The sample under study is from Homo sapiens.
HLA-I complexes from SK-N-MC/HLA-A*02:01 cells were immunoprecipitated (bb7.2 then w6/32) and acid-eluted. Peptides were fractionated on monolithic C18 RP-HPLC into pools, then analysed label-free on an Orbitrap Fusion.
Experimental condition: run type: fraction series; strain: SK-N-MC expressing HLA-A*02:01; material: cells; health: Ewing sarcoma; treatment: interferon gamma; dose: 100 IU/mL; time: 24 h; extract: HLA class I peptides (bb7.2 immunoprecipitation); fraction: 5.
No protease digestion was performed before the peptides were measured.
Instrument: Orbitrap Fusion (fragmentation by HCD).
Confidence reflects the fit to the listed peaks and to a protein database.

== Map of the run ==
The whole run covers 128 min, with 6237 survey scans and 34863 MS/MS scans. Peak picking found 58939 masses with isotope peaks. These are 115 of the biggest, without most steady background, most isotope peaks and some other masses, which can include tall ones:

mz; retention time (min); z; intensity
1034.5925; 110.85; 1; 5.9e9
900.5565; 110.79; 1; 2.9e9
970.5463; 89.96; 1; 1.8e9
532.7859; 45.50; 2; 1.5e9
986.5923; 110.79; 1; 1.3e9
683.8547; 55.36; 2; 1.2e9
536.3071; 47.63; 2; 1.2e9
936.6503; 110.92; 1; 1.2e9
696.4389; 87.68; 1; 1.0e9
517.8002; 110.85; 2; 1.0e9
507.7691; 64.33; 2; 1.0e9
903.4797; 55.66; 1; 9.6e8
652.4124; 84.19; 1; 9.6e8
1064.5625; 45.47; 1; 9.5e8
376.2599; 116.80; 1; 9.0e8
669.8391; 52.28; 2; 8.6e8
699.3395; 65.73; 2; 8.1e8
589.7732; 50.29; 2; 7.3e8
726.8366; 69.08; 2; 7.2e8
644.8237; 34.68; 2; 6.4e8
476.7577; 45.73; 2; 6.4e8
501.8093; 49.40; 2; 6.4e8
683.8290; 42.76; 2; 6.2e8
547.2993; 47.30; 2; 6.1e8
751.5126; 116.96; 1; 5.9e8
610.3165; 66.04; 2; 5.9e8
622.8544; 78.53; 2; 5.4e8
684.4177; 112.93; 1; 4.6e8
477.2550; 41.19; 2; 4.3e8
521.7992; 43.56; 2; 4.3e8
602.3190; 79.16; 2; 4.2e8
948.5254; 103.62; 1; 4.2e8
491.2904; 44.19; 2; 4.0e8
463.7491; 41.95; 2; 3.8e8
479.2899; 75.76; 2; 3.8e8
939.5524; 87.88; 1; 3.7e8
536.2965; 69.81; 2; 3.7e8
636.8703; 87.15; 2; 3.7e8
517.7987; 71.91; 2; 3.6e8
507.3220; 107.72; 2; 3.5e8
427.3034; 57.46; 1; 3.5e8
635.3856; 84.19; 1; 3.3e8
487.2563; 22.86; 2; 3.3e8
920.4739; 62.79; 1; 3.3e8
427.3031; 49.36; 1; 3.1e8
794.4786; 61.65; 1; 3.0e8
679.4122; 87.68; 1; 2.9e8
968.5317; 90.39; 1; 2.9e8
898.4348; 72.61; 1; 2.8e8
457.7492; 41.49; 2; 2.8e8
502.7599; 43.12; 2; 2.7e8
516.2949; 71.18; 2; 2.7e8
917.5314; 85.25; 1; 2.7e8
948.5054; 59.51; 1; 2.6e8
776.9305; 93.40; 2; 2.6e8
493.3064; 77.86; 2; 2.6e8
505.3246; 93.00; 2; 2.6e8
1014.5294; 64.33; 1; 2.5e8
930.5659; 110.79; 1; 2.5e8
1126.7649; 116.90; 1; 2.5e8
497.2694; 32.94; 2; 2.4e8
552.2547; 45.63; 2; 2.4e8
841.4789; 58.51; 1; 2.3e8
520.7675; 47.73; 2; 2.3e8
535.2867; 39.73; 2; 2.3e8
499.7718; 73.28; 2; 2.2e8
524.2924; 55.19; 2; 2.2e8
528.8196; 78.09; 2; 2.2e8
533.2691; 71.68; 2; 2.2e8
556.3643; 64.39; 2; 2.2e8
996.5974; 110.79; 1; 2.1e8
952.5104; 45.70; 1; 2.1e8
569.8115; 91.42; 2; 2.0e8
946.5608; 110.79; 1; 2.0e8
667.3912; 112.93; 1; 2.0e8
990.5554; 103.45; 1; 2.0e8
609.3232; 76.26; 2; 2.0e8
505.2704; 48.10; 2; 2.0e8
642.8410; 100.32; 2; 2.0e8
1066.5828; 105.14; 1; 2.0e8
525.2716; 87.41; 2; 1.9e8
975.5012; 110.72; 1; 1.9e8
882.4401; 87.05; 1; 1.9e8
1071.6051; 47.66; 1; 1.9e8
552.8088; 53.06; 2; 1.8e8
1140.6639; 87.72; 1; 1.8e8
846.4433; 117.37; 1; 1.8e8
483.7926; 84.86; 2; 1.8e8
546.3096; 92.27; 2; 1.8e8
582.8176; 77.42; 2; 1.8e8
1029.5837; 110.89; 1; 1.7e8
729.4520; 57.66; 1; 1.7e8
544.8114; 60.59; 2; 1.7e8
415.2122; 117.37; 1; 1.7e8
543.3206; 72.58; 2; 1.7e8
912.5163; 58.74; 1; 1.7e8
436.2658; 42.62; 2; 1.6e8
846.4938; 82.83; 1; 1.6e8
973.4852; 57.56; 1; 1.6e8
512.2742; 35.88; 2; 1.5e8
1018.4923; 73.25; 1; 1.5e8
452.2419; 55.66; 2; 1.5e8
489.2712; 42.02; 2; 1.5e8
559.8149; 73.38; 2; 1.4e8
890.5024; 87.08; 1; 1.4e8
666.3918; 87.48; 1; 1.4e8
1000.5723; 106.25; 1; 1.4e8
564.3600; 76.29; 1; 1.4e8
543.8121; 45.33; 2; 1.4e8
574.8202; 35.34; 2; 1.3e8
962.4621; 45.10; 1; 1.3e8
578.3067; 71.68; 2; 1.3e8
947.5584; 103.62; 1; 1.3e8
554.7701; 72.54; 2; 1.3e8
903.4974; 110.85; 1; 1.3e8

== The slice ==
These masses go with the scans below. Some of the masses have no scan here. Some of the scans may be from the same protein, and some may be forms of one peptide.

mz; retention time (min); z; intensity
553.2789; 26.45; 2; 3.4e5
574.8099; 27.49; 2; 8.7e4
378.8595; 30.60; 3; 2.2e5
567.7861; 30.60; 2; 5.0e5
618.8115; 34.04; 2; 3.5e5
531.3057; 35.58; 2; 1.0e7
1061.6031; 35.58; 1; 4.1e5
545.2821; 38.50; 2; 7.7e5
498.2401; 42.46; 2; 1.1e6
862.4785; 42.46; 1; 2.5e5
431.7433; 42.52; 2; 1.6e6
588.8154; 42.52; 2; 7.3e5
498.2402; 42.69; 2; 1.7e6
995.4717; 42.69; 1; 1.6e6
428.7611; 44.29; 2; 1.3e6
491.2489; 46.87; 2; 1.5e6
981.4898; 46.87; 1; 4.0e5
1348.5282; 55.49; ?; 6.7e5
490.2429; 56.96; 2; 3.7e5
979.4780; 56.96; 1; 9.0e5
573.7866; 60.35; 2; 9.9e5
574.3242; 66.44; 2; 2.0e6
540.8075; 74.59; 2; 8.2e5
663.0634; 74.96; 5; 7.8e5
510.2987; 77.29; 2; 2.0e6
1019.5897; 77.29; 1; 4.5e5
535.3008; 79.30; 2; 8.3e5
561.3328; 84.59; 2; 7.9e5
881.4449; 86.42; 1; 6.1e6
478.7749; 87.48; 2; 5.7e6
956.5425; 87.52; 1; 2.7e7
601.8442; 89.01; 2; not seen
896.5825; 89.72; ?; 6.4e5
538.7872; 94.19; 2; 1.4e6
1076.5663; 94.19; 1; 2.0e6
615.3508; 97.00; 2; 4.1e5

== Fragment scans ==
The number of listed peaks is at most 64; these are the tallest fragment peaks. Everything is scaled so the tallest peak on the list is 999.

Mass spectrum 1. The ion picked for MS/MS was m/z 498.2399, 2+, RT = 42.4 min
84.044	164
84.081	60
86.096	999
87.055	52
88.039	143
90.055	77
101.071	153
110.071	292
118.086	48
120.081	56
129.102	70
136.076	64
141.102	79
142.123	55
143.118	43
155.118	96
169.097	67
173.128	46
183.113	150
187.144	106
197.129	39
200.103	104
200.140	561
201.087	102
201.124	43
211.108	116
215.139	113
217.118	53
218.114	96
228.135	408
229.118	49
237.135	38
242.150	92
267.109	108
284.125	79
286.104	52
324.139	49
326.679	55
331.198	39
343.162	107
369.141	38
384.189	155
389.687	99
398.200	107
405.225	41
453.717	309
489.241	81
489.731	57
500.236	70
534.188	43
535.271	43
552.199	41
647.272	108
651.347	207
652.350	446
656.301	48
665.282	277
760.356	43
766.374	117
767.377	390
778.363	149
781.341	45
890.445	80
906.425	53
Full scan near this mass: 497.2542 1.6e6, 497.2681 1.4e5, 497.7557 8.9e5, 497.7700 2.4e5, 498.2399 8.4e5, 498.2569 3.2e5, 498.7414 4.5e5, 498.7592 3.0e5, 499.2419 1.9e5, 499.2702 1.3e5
What each peak is: 84.04 imm(Q-NH3), 86.10 imm(L/I), 88.04 imm(D), 90.06 y(1), 101.07 imm(Q), 187.14 a(2), 197.13 b(2)-H2O, 200.10 y(2)-H2O, 201.09 y(2)-NH3, 215.14 b(2), 218.11 y(2), 331.20 y(3), 489.73 parent-NH3^2, 500.24 b(5)-H2O, 647.27 b(6)-H2O, 665.28 b(6), 760.36 b(7)-H2O, 778.36 b(7), 781.34 y(7), 906.43 b(8)
Sequence: ITDSTM[+15.9949]LQA
Conf.: 99%
Looks chimeric with: NLDPAVHEV (2+), giving 118.09 y(1), 228.14 b(2), 343.16 b(3), 384.19 y(3), 651.35 y(6), 766.37 y(7)

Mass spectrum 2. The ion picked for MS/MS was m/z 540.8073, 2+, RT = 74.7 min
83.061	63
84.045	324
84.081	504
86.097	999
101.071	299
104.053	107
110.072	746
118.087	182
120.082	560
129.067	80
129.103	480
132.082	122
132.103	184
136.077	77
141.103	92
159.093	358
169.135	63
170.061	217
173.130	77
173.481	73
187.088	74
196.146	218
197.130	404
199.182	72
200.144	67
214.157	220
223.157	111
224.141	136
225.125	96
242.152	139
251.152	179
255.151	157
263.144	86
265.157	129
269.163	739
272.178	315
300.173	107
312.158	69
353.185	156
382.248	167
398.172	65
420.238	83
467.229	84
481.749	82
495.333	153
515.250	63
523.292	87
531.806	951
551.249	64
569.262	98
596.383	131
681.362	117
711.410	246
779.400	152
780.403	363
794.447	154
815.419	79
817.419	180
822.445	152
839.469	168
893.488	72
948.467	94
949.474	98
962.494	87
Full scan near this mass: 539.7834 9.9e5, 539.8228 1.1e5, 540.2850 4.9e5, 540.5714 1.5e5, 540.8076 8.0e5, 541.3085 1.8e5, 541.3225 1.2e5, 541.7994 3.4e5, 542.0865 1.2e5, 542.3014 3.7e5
What each peak is: 84.05 imm(Q-NH3), 86.10 imm(L/I), 101.07 a(1), 110.07 imm(H), 132.10 y(1), 214.16 a(2), 224.14 b(2)-H2O, 225.13 b(2)-NH3, 242.15 b(2), 251.15 y(2)-H2O, 269.16 y(2), 353.19 b(3)-NH3, 382.25 y(3), 420.24 y(7)^2, 467.23 b(4)-H2O, 495.33 y(4), 531.81 parent-H2O^2, 569.26 b(5)-NH3, 596.38 y(5), 681.36 b(6)-H2O, 711.41 y(6), 794.45 b(7)-H2O, 822.45 y(7)-NH3, 839.47 y(7)
Sequence: QLQDTLIHL
Conf.: 99%

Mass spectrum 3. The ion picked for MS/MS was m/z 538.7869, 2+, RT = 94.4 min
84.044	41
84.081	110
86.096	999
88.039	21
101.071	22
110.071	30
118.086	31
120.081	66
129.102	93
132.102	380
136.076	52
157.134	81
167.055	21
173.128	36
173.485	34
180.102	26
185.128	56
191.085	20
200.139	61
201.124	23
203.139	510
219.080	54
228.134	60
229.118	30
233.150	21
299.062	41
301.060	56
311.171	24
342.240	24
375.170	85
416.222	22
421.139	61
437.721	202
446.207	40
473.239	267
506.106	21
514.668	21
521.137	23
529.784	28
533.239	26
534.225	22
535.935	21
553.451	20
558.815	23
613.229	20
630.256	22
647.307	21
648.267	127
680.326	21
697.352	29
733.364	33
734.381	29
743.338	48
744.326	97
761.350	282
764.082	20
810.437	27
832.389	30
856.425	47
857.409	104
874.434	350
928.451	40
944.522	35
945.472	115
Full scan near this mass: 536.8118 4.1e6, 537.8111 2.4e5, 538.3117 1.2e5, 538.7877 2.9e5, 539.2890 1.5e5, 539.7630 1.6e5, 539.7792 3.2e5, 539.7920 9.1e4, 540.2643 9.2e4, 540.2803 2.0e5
What each peak is: 86.10 imm(L/I), 88.04 imm(D), 132.10 y(1), 185.13 y(2)-H2O, 191.09 internal M[+15.9949]A-CO, 200.14 a(2), 201.12 internal DL-CO, 203.14 y(2), 219.08 internal M[+15.9949]A, 228.13 b(2), 229.12 internal DL, 311.17 b(3)-CH4SO, 375.17 b(3), 421.14 internal M[+15.9949]ASD, 446.21 b(4), 529.78 parent-H2O^2, 533.24 b(5), 630.26 b(6)-H2O, 648.27 b(6), 697.35 b(7)-CH4SO, 743.34 b(7)-H2O, 744.33 b(7)-NH3, 761.35 b(7), 810.44 b(8)-CH4SO, 856.43 b(8)-H2O, 857.41 b(8)-NH3, 874.43 b(8), 928.45 b(9)-NH3, 945.47 b(9)
Sequence: NLM[+15.9949]ASDLIAL
Conf.: 99%

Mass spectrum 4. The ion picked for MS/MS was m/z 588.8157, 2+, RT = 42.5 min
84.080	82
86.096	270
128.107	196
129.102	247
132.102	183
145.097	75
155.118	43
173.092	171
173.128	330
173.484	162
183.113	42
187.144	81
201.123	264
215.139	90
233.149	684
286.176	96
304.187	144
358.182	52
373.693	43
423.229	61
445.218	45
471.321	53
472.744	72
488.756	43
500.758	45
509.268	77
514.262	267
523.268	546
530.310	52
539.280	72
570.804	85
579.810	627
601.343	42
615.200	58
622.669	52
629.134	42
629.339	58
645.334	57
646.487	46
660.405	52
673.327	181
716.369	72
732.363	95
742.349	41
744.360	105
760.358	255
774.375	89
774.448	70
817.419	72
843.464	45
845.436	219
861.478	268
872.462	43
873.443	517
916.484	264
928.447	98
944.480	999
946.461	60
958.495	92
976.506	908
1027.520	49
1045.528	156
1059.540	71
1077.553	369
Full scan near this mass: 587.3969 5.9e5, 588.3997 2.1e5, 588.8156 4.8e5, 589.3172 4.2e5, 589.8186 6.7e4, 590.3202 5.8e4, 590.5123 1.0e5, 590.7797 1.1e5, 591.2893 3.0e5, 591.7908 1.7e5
What each peak is: 86.10 imm(L/I), 132.10 y(1), 145.10 internal AT-CO, 173.09 internal AT, 173.13 a(2), 183.11 b(2)-H2O, 201.12 b(2), 215.14 y(2)-H2O, 233.15 y(2), 286.18 y(3)-H2O, 304.19 y(3), 358.18 internal SNR, 445.22 internal SNRS, 472.74 b(9)^2, 488.76 y(9)^2, 514.26 b(10)-H2O^2, 523.27 b(10)^2, 539.28 y(10)^2, 579.81 parent-H2O^2, 645.33 a(6), 660.41 y(6), 673.33 b(6), 732.36 a(7), 742.35 b(7)-H2O, 760.36 b(7), 774.45 y(7), 843.46 y(8)-H2O, 861.48 y(8), 873.44 b(8), 916.48 a(9), 944.48 b(9), 958.50 y(9)-H2O, 976.51 y(9), 1027.52 b(10)-H2O, 1045.53 b(10), 1059.54 y(10)-H2O, 1077.55 y(10)
Sequence: VTDSNRSIATL
Conf.: 99%

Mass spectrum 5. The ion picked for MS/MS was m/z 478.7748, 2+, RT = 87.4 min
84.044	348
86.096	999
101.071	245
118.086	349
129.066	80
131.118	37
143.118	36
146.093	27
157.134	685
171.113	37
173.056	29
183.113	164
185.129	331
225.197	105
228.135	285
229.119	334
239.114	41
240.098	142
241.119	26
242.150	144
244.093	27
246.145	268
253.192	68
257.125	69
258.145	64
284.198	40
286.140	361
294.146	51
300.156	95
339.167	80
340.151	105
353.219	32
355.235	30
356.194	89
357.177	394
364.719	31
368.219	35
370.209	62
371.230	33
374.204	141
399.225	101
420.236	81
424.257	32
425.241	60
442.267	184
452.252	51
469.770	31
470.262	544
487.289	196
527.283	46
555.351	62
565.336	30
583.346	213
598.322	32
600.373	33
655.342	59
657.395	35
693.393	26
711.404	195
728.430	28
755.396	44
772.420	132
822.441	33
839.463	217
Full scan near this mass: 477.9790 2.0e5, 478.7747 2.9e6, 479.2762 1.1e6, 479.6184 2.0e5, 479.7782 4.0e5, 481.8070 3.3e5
What each peak is: 84.04 imm(Q-NH3), 86.10 imm(L/I), 101.07 imm(Q), 118.09 y(1), 143.12 internal GL-CO, 157.13 a(2), 171.11 internal GL, 173.06 internal DG, 185.13 b(2), 228.14 y(2)-H2O, 229.12 y(2)-NH3, 242.15 internal LQ, 246.15 y(2), 257.13 internal QQ, 284.20 internal GLL, 286.14 internal LDG, 300.16 b(3), 339.17 b(4)-H2O, 355.24 internal LLQ, 356.19 y(3)-H2O, 357.18 b(4), 370.21 internal LQQ, 374.20 y(3), 399.23 internal LDGL, 442.27 a(5), 452.25 b(5)-H2O, 469.77 parent-H2O^2, 470.26 b(5), 487.29 y(4), 555.35 a(6), 565.34 b(6)-H2O, 583.35 b(6), 600.37 y(5), 657.40 y(6), 693.39 b(7)-H2O, 711.40 b(7), 755.40 y(7)-NH3, 772.42 y(7), 822.44 b(8)-NH3, 839.46 b(8)
Sequence: ALDGLLQQV
Conf.: 99%

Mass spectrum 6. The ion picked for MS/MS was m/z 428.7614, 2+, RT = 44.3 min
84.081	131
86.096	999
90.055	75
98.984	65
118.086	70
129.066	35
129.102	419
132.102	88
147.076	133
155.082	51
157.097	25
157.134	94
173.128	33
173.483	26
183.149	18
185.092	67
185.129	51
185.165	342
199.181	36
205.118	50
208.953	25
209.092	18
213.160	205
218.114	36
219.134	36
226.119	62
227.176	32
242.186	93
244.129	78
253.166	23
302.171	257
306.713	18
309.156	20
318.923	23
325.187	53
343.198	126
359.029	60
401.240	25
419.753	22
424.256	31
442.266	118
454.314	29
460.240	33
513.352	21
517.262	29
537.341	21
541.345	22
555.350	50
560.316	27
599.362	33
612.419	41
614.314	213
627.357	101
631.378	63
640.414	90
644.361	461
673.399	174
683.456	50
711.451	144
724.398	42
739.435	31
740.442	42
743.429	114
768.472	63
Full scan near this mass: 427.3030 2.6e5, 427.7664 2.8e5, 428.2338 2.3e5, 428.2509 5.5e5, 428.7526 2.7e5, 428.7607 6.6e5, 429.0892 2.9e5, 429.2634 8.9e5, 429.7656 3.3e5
What each peak is: 84.08 imm(K-NH3), 86.10 imm(L/I), 118.09 y(1), 157.10 internal PS-CO, 185.09 internal PS, 185.17 a(2), 205.12 y(2), 213.16 b(2), 244.13 internal DK, 302.17 y(3), 343.20 internal VDK, 401.24 y(4), 419.75 parent-H2O^2, 442.27 internal VDKV, 537.34 b(5)-H2O, 555.35 b(5), 644.36 y(6), 739.44 b(7), 743.43 y(7)
Sequence: IVDKVPSV
Conf.: 99%
Looks chimeric with: KLPGEGAAL (2+), giving 132.10 y(1), 242.19 b(2), 460.24 y(5), 517.26 y(6), 614.31 y(7), 724.40 b(8)

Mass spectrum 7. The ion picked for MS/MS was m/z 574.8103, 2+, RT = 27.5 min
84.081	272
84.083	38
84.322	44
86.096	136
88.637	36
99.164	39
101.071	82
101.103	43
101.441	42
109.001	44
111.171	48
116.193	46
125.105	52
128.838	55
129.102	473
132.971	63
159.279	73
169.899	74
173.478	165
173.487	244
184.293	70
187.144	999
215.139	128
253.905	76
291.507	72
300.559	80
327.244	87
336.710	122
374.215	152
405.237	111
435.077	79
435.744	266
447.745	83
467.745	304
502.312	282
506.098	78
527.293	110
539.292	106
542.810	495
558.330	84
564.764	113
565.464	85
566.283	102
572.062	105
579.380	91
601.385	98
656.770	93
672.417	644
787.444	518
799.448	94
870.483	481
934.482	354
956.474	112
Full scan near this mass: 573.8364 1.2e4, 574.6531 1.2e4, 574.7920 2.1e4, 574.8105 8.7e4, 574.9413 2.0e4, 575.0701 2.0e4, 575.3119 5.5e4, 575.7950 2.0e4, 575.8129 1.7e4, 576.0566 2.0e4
What each peak is: 84.08 imm(K-NH3), 86.10 imm(L/I), 101.07 imm(Q), 187.14 a(2), 215.14 b(2), 336.71 y(6)^2, 374.22 y(3), 435.74 y(8)-CH4SO^2, 467.75 y(8)^2, 502.31 y(4), 542.81 parent-CH4SO^2, 672.42 y(6), 787.44 y(7), 870.48 y(8)-CH4SO, 934.48 y(8)
Sequence: TLM[+15.9949]DGLKQRA
Conf.: 99%

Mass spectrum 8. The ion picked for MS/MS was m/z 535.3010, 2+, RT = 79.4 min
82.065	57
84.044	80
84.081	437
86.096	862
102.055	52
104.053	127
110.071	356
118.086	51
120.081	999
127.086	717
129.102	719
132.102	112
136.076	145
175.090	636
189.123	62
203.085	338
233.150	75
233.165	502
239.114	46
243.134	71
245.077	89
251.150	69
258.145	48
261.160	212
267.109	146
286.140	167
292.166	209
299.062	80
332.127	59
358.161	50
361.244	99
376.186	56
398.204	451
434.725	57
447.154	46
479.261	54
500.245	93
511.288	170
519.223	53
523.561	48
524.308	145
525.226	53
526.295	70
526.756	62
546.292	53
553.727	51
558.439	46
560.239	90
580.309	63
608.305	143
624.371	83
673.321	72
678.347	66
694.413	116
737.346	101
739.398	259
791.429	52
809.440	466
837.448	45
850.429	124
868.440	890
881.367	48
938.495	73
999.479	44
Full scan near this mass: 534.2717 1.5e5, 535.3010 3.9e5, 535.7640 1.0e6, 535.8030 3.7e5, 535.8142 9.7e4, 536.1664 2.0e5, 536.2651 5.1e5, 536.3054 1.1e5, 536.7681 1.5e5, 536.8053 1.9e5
What each peak is: 84.08 imm(K-NH3), 86.10 imm(L/I), 120.08 imm(F), 132.10 y(1), 136.08 imm(Y), 233.15 y(2), 233.17 a(2), 261.16 b(2), 286.14 internal LDG, 361.24 y(3), 376.19 b(3), 524.31 y(4), 526.30 parent-H2O^2, 546.29 b(5), 694.41 y(6), 791.43 y(7)-H2O, 809.44 y(7), 837.45 b(7), 938.50 b(8)
Sequence: FLDGIYKTI
Conf.: 99%

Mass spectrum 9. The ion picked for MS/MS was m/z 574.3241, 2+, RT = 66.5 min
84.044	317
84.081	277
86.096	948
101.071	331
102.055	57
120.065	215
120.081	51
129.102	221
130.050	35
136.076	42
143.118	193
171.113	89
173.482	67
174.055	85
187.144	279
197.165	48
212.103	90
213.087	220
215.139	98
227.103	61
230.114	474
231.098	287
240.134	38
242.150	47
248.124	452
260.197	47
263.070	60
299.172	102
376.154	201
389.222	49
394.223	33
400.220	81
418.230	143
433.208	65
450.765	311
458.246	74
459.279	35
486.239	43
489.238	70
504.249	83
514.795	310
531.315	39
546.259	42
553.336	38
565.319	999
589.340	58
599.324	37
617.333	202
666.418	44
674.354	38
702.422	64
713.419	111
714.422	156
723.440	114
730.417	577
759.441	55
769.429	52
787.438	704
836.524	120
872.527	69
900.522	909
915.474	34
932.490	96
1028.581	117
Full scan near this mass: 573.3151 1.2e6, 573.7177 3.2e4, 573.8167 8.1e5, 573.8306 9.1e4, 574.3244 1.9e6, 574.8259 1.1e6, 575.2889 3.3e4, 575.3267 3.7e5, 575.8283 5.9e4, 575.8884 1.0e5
What each peak is: 84.04 imm(Q-NH3), 84.08 imm(K-NH3), 86.10 imm(L/I), 101.07 imm(Q), 102.06 y(1)-H2O, 120.07 y(1), 143.12 internal IG-CO, 171.11 internal IG, 230.11 y(2)-H2O, 231.10 y(2)-NH3, 242.15 internal IQ, 248.12 y(2), 263.07 internal M[+15.9949]D, 299.17 internal GIQ, 376.15 internal IM[+15.9949]D, 389.22 b(3), 394.22 b(7)^2, 400.22 y(4)-H2O, 418.23 y(4), 450.77 b(8)^2, 486.24 b(4)-H2O, 489.24 internal IM[+15.9949]DL, 504.25 b(4), 514.80 b(9)^2, 531.32 y(5), 553.34 b(5)-CH4SO, 565.32 parent-H2O^2, 589.34 a(5), 599.32 b(5)-H2O, 617.33 b(5), 666.42 b(6)-CH4SO, 702.42 a(6), 723.44 b(7)-CH4SO, 730.42 b(6), 759.44 a(7), 769.43 b(7)-H2O, 787.44 b(7), 836.52 b(8)-CH4SO, 872.53 a(8), 900.52 b(8), 1028.58 b(9)
Sequence: KIM[+15.9949]DLIGIQT
Conf.: 99%

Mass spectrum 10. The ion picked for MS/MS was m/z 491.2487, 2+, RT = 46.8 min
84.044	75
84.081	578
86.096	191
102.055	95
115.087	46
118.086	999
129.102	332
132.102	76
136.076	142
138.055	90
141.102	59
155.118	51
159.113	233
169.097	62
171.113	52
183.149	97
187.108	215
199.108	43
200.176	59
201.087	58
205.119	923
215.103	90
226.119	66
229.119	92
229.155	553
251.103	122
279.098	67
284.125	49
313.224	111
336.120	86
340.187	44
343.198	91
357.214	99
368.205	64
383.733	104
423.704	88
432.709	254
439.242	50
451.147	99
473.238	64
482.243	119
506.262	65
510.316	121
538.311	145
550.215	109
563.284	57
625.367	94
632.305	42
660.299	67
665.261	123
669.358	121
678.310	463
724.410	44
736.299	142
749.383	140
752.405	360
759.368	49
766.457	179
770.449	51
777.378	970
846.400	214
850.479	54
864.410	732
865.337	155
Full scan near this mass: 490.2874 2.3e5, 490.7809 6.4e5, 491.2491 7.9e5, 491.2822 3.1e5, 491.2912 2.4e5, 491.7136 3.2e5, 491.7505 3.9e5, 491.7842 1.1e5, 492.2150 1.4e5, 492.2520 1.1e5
What each peak is: 84.08 imm(K-NH3), 118.09 y(1), 136.08 imm(Y), 187.11 y(2)-H2O, 200.18 a(2), 205.12 y(2), 215.10 internal VD, 251.10 internal DY-CO, 279.10 internal DY, 336.12 internal DYG, 343.20 b(3), 423.70 b(8)-H2O^2, 432.71 b(8)^2, 451.15 internal DYGD, 482.24 parent-H2O^2, 506.26 b(4), 563.28 b(5), 660.30 b(6)-H2O, 678.31 b(6), 749.38 a(7), 759.37 b(7)-H2O, 777.38 b(7), 846.40 b(8)-H2O, 864.41 b(8)
Sequence: KVDYGDVSV
Conf.: 99%
Looks chimeric with: KIAPNTPQL (2+), giving 132.10 y(1), 313.22 b(3), 357.21 y(3), 625.37 b(6), 669.36 y(6), 850.48 b(8)

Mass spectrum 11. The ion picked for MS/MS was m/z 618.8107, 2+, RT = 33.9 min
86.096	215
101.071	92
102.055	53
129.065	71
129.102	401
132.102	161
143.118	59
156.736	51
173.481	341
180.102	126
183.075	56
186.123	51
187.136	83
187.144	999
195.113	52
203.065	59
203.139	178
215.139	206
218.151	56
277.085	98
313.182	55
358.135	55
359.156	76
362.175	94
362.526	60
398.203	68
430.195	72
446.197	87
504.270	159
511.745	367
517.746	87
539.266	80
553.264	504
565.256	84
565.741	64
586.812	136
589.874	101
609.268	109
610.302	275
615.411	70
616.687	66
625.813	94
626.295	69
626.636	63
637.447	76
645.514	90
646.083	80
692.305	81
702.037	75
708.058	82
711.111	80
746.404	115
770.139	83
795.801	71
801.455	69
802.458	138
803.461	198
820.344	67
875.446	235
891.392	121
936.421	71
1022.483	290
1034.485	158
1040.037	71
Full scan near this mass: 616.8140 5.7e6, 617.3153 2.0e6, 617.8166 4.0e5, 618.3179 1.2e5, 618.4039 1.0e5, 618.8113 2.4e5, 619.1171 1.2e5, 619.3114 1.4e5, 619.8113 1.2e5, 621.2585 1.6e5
What each peak is: 86.10 imm(L/I), 101.07 imm(Q), 102.06 imm(E), 132.10 y(1), 186.12 internal GK, 187.14 a(2), 203.14 y(2), 215.14 b(2), 277.09 internal M[+15.9949]E, 359.16 internal TQE, 362.18 b(3), 430.20 internal TQEA, 511.75 y(9)^2, 517.75 b(9)^2, 553.26 b(10)^2, 586.81 parent-CH4SO^2, 610.30 parent-NH3^2, 746.40 y(7), 875.45 y(8), 1022.48 y(9), 1034.49 b(9)
Sequence: TLM[+15.9949]EGKTQEAL
Conf.: 99%

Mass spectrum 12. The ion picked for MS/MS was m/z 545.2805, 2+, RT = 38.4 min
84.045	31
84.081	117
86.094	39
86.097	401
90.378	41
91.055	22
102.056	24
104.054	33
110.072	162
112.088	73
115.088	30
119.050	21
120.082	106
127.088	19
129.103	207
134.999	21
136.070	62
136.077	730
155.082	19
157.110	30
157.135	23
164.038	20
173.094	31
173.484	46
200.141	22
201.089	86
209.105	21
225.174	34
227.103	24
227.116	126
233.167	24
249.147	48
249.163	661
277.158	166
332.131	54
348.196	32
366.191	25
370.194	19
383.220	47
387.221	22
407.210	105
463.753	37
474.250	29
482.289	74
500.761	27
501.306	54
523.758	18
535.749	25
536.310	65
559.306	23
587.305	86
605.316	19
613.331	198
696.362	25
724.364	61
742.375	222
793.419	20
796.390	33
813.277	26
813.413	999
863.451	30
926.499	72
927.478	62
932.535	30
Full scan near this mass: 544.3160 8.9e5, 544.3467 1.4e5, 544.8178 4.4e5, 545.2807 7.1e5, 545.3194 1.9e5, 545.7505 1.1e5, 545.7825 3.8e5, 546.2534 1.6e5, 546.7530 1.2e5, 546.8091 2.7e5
What each peak is: 84.05 imm(E-H2O), 86.10 imm(L/I), 102.06 imm(E), 104.05 imm(M), 110.07 imm(H), 112.09 imm(R-NH3), 136.08 imm(Y), 173.09 internal AE-CO, 201.09 internal AE, 209.11 y(2)-H2O, 227.12 y(2), 249.16 a(2), 277.16 b(2), 332.13 internal AEM, 348.20 b(3), 366.19 y(3)-NH3, 383.22 y(3), 387.22 internal MVR, 407.21 y(7)^2, 463.75 y(8)^2, 482.29 y(4), 500.76 b(8)^2, 613.33 y(5), 724.36 y(6)-H2O, 742.38 y(6), 796.39 y(7)-NH3, 813.41 y(7), 863.45 b(7), 926.50 y(8)
Sequence: YIAEMVRHA
Conf.: 99%

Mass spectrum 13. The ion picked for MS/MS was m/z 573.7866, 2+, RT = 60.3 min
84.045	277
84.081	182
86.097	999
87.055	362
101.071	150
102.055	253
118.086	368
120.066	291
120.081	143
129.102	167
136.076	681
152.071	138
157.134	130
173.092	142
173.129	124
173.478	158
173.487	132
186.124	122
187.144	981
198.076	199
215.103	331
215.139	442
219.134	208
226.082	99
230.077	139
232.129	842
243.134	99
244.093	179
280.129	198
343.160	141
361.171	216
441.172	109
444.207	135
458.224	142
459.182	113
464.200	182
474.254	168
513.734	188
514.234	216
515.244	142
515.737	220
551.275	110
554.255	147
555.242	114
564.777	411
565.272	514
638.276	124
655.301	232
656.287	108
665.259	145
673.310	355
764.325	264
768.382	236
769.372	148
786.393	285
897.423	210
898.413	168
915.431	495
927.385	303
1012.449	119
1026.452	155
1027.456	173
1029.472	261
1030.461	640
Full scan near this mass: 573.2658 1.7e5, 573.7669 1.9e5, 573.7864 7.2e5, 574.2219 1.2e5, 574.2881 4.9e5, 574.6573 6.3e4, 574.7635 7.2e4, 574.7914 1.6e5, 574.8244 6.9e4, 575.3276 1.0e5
What each peak is: 84.05 imm(E-H2O), 86.10 imm(L/I), 87.06 imm(N), 101.07 imm(Q), 102.06 imm(E), 118.09 y(1), 187.14 a(2), 215.10 y(2)-NH3, 215.14 b(2), 230.08 internal ND, 232.13 y(2), 243.13 internal LE, 244.09 internal DQ, 343.16 y(3)-H2O, 361.17 y(3), 444.21 b(4), 458.22 internal DQTL, 459.18 internal NDQT, 474.25 y(4), 554.26 b(5)-H2O, 555.24 b(5)-NH3, 564.78 parent-H2O^2, 565.27 parent-NH3^2, 655.30 b(6)-H2O, 656.29 b(6)-NH3, 673.31 b(6), 768.38 b(7)-H2O, 769.37 b(7)-NH3, 786.39 b(7), 897.42 b(8)-H2O, 898.41 b(8)-NH3, 915.43 b(8), 1012.45 b(9)-NH3, 1029.47 b(9)
Sequence: TLNDQTLENV
Conf.: 99%

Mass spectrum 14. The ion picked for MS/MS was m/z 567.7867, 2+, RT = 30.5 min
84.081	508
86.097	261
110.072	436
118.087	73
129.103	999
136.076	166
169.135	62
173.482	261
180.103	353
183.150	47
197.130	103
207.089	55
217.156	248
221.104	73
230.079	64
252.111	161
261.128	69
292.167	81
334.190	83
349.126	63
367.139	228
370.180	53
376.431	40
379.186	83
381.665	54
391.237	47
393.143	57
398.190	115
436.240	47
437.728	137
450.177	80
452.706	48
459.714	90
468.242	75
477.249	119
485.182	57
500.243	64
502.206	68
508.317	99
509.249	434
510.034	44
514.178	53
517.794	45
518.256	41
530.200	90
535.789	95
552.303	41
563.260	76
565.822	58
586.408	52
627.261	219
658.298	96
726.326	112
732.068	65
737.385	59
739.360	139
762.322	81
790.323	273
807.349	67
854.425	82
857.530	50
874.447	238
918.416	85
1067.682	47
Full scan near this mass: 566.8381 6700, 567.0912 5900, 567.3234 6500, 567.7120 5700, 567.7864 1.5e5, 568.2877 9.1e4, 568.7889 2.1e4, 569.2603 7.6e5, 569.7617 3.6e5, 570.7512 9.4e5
What each peak is: 84.08 imm(K-NH3), 86.10 imm(L/I), 110.07 imm(H), 118.09 y(1), 136.08 imm(Y), 197.13 b(2)-CH4SO, 217.16 y(2), 261.13 b(2), 334.19 b(3)-CH4SO, 367.14 internal HND, 391.24 internal YKV, 393.14 internal NDY, 398.19 b(3), 437.73 y(7)^2, 459.71 b(7)^2, 500.24 b(8)-H2O^2, 508.32 y(4), 509.25 b(8)^2, 514.18 internal M[+15.9949]HND, 530.20 internal HNDY, 535.79 parent-CH4SO^2, 563.26 b(5)-CH4SO, 627.26 b(5), 726.33 b(6)-CH4SO, 737.39 y(6), 790.32 b(6), 854.43 b(7)-CH4SO, 874.45 y(7), 918.42 b(7)
Sequence: LM[+15.9949]HNDYKVV
Conf.: 99%

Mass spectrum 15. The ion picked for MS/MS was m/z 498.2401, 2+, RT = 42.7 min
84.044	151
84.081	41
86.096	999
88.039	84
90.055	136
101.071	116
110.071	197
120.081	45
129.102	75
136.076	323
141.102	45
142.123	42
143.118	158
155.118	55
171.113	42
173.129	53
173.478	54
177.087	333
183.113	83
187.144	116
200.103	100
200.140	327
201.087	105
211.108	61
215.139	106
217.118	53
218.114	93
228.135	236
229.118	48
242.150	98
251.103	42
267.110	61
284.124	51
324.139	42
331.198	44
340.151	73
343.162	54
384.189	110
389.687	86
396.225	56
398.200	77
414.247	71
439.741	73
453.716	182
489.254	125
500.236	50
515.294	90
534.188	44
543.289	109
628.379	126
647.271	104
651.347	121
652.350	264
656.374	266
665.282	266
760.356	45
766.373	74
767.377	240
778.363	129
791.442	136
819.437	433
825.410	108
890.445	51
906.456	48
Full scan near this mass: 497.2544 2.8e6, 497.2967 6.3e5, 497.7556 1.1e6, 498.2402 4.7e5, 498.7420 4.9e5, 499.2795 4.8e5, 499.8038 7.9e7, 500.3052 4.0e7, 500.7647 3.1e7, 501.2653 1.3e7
The same precursor as scan 1 and at about the same time. Recurring here: scan 1's b(2), b(6), b(7), y(1), y(2) and y(3).
What each peak is: 84.04 imm(Q-NH3), 86.10 imm(L/I), 88.04 imm(D), 90.06 y(1), 101.07 imm(Q), 187.14 a(2), 200.10 y(2)-H2O, 201.09 y(2)-NH3, 215.14 b(2), 218.11 y(2), 331.20 y(3), 500.24 b(5)-H2O, 647.27 b(6)-H2O, 665.28 b(6), 760.36 b(7)-H2O, 778.36 b(7)
Sequence: ITDSTM[+15.9949]LQA
Conf.: 99%
Looks chimeric with: NLDPAVHEV (2+), giving 228.14 b(2), 343.16 b(3), 384.19 y(3), 651.35 y(6), 766.37 y(7)

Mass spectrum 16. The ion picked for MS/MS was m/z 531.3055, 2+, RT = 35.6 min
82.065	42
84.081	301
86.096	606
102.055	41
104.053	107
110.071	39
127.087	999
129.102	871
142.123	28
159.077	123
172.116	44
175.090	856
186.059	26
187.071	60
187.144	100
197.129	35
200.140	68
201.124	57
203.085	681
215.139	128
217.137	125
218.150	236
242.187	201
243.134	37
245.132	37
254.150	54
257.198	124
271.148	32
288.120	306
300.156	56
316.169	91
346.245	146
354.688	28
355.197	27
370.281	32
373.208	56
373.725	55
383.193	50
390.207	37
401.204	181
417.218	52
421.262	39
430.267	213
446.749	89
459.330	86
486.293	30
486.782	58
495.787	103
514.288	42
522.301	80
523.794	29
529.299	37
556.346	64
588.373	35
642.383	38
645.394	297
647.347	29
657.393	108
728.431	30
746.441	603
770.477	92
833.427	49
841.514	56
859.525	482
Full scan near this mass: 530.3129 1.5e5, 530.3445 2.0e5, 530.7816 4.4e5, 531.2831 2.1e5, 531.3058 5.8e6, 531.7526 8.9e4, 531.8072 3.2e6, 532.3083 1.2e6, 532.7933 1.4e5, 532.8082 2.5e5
What each peak is: 84.08 imm(K-NH3), 86.10 imm(L/I), 102.06 imm(E), 104.05 imm(M), 159.08 internal TG, 175.09 a(2), 187.07 internal GE, 187.14 internal LT-CO, 197.13 internal LT-H2O, 200.14 y(2)-H2O, 201.12 y(2)-NH3, 203.09 b(2), 215.14 internal LT, 217.14 internal ML-CO, 218.15 y(2), 242.19 internal LK, 243.13 internal EL, 245.13 internal ML, 257.20 internal KK, 288.12 internal TGE, 300.16 internal GEL, 316.17 b(3), 346.25 y(3), 370.28 internal LKK, 373.73 y(7)^2, 401.20 internal LTGE, 417.22 b(4), 421.26 y(8)-H2O^2, 430.27 y(8)^2, 459.33 y(4), 486.78 b(9)^2, 495.79 y(9)^2, 522.30 parent-H2O^2, 588.37 y(5), 645.39 y(6), 728.43 y(7)-H2O, 746.44 y(7), 841.51 y(8)-H2O, 859.53 y(8)
Sequence: AMLTGELKKA
Conf.: 99%

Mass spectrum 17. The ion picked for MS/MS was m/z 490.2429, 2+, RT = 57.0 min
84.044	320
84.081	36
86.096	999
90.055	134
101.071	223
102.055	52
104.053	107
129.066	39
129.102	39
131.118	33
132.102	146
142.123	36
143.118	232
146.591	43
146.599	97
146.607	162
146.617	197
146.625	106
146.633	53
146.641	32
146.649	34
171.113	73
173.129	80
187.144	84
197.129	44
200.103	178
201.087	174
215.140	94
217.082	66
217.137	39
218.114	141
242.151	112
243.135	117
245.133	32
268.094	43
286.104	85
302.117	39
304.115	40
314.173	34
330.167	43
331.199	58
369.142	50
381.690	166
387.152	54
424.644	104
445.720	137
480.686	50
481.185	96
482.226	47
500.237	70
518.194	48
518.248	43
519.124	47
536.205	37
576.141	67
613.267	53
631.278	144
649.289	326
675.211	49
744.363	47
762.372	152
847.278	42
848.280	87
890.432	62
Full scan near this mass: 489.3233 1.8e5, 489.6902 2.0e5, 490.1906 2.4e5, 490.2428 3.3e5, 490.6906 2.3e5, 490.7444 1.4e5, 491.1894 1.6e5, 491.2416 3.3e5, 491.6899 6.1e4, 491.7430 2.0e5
Against scan 1, the neutral mass is about 15.99 Da lighter. Recurring here: scan 1's b(2), y(1), y(2) and y(3). Shifted by that mass: that scan's b(6) to 649.29, b(7) to 762.37, b(8) to 890.43.
What each peak is: 84.04 imm(Q-NH3), 86.10 imm(L/I), 90.06 y(1), 101.07 imm(Q), 104.05 imm(M), 187.14 a(2), 197.13 b(2)-H2O, 200.10 y(2)-H2O, 201.09 y(2)-NH3, 215.14 b(2), 217.08 internal TD, 217.14 internal ML-CO, 218.11 y(2), 242.15 internal LQ, 245.13 internal ML, 286.10 internal TDS-H2O, 304.12 internal TDS, 314.17 y(3)-NH3, 330.17 b(3), 331.20 y(3), 500.24 b(5)-H2O, 518.25 b(5), 631.28 b(6)-H2O, 649.29 b(6), 744.36 b(7)-H2O, 762.37 b(7), 890.43 b(8)
Sequence: ITDSTMLQA
Conf.: 99%

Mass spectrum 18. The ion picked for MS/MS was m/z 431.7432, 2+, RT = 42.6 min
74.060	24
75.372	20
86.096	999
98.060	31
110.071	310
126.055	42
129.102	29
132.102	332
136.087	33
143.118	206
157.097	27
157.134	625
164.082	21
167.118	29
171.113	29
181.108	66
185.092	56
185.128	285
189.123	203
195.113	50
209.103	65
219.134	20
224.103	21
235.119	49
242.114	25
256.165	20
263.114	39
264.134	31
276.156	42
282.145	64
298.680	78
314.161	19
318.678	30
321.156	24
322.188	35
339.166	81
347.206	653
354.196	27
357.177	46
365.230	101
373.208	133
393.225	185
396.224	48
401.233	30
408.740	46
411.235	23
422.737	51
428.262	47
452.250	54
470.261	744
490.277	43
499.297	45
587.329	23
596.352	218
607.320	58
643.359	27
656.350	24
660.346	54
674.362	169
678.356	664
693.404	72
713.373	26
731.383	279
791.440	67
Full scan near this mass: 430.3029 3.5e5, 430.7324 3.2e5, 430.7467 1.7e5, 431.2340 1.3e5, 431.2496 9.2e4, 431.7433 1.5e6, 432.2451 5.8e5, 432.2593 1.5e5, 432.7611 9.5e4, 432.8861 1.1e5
What each peak is: 86.10 imm(L/I), 110.07 imm(H), 132.10 y(1), 157.10 internal PS-CO, 157.13 a(2), 167.12 b(2)-H2O, 171.11 y(2)-H2O, 181.11 internal AH-CO, 185.09 internal PS, 185.13 b(2), 189.12 y(2), 195.11 internal PP, 209.10 internal AH, 224.10 internal PSG-H2O, 235.12 internal HP, 242.11 internal PSG, 256.17 b(3), 264.13 internal PPS-H2O, 276.16 y(3), 282.15 internal PPS, 322.19 internal LAH, 339.17 internal PPSG, 365.23 a(4), 373.21 y(4), 393.23 b(4), 396.22 y(8)^2, 422.74 parent-H2O^2, 452.25 y(5)-H2O, 470.26 y(5), 490.28 b(5), 587.33 b(6), 607.32 y(6), 656.35 b(7)-H2O, 660.35 y(7)-H2O, 674.36 b(7), 678.36 y(7), 713.37 b(8)-H2O, 731.38 b(8), 791.44 y(8)
Sequence: ALAHPPSGL
Conf.: 99%

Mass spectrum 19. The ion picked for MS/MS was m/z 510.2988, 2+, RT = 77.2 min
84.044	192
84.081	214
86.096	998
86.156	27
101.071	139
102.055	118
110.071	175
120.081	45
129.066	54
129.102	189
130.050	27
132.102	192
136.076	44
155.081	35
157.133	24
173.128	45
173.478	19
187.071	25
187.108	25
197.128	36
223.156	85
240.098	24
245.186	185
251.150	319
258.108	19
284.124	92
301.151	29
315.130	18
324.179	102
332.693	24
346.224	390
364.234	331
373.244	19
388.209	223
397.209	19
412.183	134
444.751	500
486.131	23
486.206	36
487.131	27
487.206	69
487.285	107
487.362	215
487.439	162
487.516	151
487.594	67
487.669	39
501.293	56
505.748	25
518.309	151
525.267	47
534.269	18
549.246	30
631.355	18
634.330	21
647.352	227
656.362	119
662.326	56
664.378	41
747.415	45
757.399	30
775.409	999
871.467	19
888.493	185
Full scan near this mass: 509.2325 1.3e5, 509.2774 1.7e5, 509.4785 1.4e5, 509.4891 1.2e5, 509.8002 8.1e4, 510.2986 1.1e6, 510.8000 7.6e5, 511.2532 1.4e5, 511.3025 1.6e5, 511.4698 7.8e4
What each peak is: 84.04 imm(E-H2O), 86.10 imm(L/I), 101.07 imm(Q), 102.06 imm(E), 110.07 imm(H), 132.10 y(1), 155.08 internal PG, 187.07 internal GE, 223.16 a(2), 240.10 internal EQ-H2O, 245.19 y(2), 251.15 b(2), 258.11 internal EQ, 284.12 internal PGE, 315.13 internal GEQ, 324.18 b(6)^2, 346.22 b(3)-H2O, 364.23 b(3), 373.24 y(3), 388.21 b(7)^2, 397.21 internal LPGE, 412.18 internal PGEQ, 444.75 b(8)^2, 501.29 parent-H2O^2, 518.31 b(5), 525.27 internal PGEQL, 647.35 b(6), 656.36 y(6), 747.42 a(7), 757.40 b(7)-H2O, 775.41 b(7), 871.47 b(8)-NH3, 888.49 b(8)
Sequence: HLLPGEQLL
Conf.: 99%

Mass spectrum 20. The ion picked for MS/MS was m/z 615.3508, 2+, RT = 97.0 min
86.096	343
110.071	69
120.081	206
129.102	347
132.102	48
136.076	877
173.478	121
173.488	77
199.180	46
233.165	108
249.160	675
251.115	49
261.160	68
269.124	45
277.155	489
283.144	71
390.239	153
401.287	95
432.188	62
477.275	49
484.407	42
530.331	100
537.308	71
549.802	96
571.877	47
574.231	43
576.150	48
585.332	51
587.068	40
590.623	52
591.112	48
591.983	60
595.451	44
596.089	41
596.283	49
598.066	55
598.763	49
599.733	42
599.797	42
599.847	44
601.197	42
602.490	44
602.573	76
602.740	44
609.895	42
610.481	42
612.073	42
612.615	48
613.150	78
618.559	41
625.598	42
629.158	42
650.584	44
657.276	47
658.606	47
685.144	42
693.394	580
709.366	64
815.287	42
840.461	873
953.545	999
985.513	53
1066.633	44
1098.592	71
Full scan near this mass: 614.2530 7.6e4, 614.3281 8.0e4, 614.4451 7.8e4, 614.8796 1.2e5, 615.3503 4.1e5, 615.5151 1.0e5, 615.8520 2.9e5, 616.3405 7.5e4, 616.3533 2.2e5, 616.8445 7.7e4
What each peak is: 86.10 imm(L/I), 120.08 imm(F), 132.10 y(1), 136.08 imm(Y), 233.17 internal LF-CO, 249.16 a(2), 261.16 internal LF, 277.16 b(2), 390.24 b(3), 401.29 y(3), 477.28 y(7)^2, 530.33 y(4), 537.31 b(4), 549.80 b(8)^2, 596.28 internal FYER, 693.39 y(5), 840.46 y(6), 953.55 y(7), 985.51 b(7), 1066.63 y(8), 1098.59 b(8)
Sequence: YLLFYERIL
Conf.: 99%

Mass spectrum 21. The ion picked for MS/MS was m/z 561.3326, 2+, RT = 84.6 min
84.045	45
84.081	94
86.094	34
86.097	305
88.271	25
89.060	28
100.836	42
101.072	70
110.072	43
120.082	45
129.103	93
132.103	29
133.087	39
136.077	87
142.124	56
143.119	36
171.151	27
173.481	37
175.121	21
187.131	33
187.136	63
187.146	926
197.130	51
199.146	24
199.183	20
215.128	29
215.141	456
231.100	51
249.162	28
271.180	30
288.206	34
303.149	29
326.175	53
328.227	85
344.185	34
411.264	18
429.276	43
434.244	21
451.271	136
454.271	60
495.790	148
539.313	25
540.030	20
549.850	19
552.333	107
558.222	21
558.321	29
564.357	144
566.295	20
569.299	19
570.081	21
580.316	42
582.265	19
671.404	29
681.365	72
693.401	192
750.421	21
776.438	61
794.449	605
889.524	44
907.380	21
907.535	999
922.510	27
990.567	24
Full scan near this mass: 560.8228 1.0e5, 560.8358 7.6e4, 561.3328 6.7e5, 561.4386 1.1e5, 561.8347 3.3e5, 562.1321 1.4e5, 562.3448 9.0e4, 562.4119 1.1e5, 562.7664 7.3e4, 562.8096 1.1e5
What each peak is: 84.05 imm(E-H2O), 86.10 imm(L/I), 132.10 y(1), 136.08 imm(Y), 187.15 a(2), 197.13 b(2)-H2O, 215.14 b(2), 231.10 internal TE, 271.18 y(2)-NH3, 288.21 y(2), 326.18 internal LTE-H2O, 328.23 b(3), 344.19 internal LTE, 411.26 b(4)-H2O, 429.28 b(4), 434.24 y(3)-NH3, 451.27 y(3), 454.27 y(7)^2, 495.79 b(8)^2, 552.33 parent-H2O^2, 558.32 b(5), 564.36 y(4), 671.40 b(6), 693.40 y(5), 776.44 y(6)-H2O, 794.45 y(6), 889.52 y(7)-H2O, 907.54 y(7), 990.57 b(8)
Sequence: TILTEIYRI
Conf.: 99%

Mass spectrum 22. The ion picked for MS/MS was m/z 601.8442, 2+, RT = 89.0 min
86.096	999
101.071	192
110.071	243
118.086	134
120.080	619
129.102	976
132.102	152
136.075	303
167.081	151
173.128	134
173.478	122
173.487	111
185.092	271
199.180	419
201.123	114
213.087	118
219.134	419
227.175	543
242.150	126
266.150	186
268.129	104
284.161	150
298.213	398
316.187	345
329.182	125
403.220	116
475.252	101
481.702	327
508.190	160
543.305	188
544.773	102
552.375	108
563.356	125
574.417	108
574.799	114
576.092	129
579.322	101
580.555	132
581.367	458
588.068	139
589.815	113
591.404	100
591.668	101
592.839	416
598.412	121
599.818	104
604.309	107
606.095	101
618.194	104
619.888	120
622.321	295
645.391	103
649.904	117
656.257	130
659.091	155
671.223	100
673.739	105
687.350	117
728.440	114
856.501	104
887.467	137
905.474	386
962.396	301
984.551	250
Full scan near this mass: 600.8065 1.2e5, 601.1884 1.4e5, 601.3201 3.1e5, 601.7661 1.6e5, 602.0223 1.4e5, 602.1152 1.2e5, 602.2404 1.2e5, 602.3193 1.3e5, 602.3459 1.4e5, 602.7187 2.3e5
What each peak is: 86.10 imm(L/I), 101.07 imm(Q), 118.09 y(1), 120.08 imm(F), 167.08 internal PS-H2O, 185.09 internal PS, 199.18 a(2), 201.12 y(2)-H2O, 219.13 y(2), 227.18 b(2), 266.15 internal PSV-H2O, 284.16 internal PSV, 298.21 b(3), 329.18 y(3)-H2O, 475.25 y(4), 563.36 b(6)-H2O, 581.37 b(6), 592.84 parent-H2O^2, 604.31 y(5)-H2O, 622.32 y(5), 687.35 internal PSVFQQ, 728.44 b(7), 856.50 b(8), 887.47 y(8)-H2O, 905.47 y(8), 984.55 b(9)
Sequence: LLAPSVFQQTV
Conf.: 99%

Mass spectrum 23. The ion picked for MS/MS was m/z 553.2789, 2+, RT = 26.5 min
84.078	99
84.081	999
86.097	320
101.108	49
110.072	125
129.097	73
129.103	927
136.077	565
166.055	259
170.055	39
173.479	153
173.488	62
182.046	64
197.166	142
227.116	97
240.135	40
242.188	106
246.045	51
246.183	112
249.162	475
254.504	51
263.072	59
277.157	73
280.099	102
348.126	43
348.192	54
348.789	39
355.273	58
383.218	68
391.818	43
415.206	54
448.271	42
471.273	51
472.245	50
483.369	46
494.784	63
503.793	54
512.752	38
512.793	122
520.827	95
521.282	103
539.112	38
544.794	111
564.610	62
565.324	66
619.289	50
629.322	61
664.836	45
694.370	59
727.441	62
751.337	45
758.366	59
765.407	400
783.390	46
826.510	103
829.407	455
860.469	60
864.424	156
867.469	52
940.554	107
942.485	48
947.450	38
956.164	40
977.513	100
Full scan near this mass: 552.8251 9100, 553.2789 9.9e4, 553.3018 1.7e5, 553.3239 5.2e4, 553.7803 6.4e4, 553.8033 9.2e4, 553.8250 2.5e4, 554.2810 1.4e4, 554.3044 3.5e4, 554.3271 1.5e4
Compared with scan 12, this peptide measures about 16.00 Da heavier. The peaks in common include that scan's b(2), b(3), y(2) and y(3). Moved by the same mass, divided by the ion's charge: scan 12's y(5) to 629.32, y(6) to 758.37, y(7) to 829.41, y(7)^2 to 415.21, y(8) to 942.49.
What each peak is: 86.10 imm(L/I), 110.07 imm(H), 136.08 imm(Y), 227.12 y(2), 249.16 a(2), 277.16 b(2), 348.13 internal AEM[+15.9949], 348.19 b(3), 383.22 y(3), 415.21 y(7)^2, 521.28 parent-CH4SO^2, 565.32 y(5)-CH4SO, 629.32 y(5), 694.37 y(6)-CH4SO, 758.37 y(6), 765.41 y(7)-CH4SO, 829.41 y(7), 942.49 y(8)
Sequence: YIAEM[+15.9949]VRHA
Conf.: 99%

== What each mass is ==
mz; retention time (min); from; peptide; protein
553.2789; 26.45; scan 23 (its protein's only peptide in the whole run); YIAEM[+15.9949]VRHA; ATP6V1F (rests on one peptide)
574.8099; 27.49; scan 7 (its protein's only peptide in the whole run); TLM[+15.9949]DGLKQRA; VCP (rests on one peptide)
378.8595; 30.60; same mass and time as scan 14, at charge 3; LM[+15.9949]HNDYKVV; KPNA1 (or a close relative)
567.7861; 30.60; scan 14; LM[+15.9949]HNDYKVV; KPNA1 (or a close relative)
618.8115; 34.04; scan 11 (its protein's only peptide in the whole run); TLM[+15.9949]EGKTQEAL; TTC21B (rests on one peptide)
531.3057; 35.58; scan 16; AMLTGELKKA; WARS1
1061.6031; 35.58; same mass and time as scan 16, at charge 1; AMLTGELKKA; WARS1
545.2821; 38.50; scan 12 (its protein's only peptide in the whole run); YIAEMVRHA; ATP6V1F (rests on one peptide)
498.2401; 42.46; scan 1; ITDSTM[+15.9949]LQA; COPG1
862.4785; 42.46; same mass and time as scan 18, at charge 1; ALAHPPSGL; WASF1
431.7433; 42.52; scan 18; ALAHPPSGL; WASF1
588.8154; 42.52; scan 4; VTDSNRSIATL; COPG1
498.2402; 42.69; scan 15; ITDSTM[+15.9949]LQA; COPG1
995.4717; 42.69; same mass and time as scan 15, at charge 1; ITDSTM[+15.9949]LQA; COPG1
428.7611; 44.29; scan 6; IVDKVPSV; COPG1
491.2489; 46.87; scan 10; KVDYGDVSV; GALNT13
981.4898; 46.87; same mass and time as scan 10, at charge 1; KVDYGDVSV; GALNT13
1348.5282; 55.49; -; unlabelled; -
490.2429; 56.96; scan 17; ITDSTMLQA; COPG1
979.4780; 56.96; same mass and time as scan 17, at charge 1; ITDSTMLQA; COPG1
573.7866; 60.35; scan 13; TLNDQTLENV; COPG1
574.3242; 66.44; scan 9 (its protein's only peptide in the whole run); KIM[+15.9949]DLIGIQT; DPY19L1 (rests on one peptide)
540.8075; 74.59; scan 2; QLQDTLIHL; DCP1A
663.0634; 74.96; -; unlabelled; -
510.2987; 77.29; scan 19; HLLPGEQLL; MTMR12
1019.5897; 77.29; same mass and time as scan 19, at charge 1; HLLPGEQLL; MTMR12
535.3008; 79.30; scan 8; FLDGIYKTI; MTMR12
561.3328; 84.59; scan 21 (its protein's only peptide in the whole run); TILTEIYRI; RAB11A (rests on one peptide)
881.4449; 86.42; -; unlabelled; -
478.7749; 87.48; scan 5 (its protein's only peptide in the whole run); ALDGLLQQV; ELL (rests on one peptide)
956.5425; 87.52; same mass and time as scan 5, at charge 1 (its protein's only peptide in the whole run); ALDGLLQQV; ELL (rests on one peptide)
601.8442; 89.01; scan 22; LLAPSVFQQTV; DCP1A
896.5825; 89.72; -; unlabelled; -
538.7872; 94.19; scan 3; NLM[+15.9949]ASDLIAL; GALNT13
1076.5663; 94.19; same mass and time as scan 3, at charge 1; NLM[+15.9949]ASDLIAL; GALNT13
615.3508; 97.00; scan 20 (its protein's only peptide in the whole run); YLLFYERIL; USP16 (rests on one peptide)

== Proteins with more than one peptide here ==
- Scans 1, 4, 6, 13, 15 and 17: 4 peptides of Coatomer subunit gamma-1 (COPG1, Q9Y678). These scans cover residues 131-139, 148-155, 333-343 and 668-677 of its 874 residues.
- Scans 2 and 22: 2 peptides of mRNA-decapping enzyme 1A (DCP1A, Q9NPI6). These scans cover residues 501-511 and 546-554 of its 582 residues.
- Scans 3 and 10: 2 peptides of Polypeptide N-acetylgalactosaminyltransferase 13 (GALNT13, Q8IUC8). These scans cover residues 84-93 and 389-397 of its 556 residues.
- Scans 8 and 19: 2 peptides of Myotubularin-related protein 12 (MTMR12, Q9C0I1). These scans cover residues 44-52 and 296-304 of its 747 residues.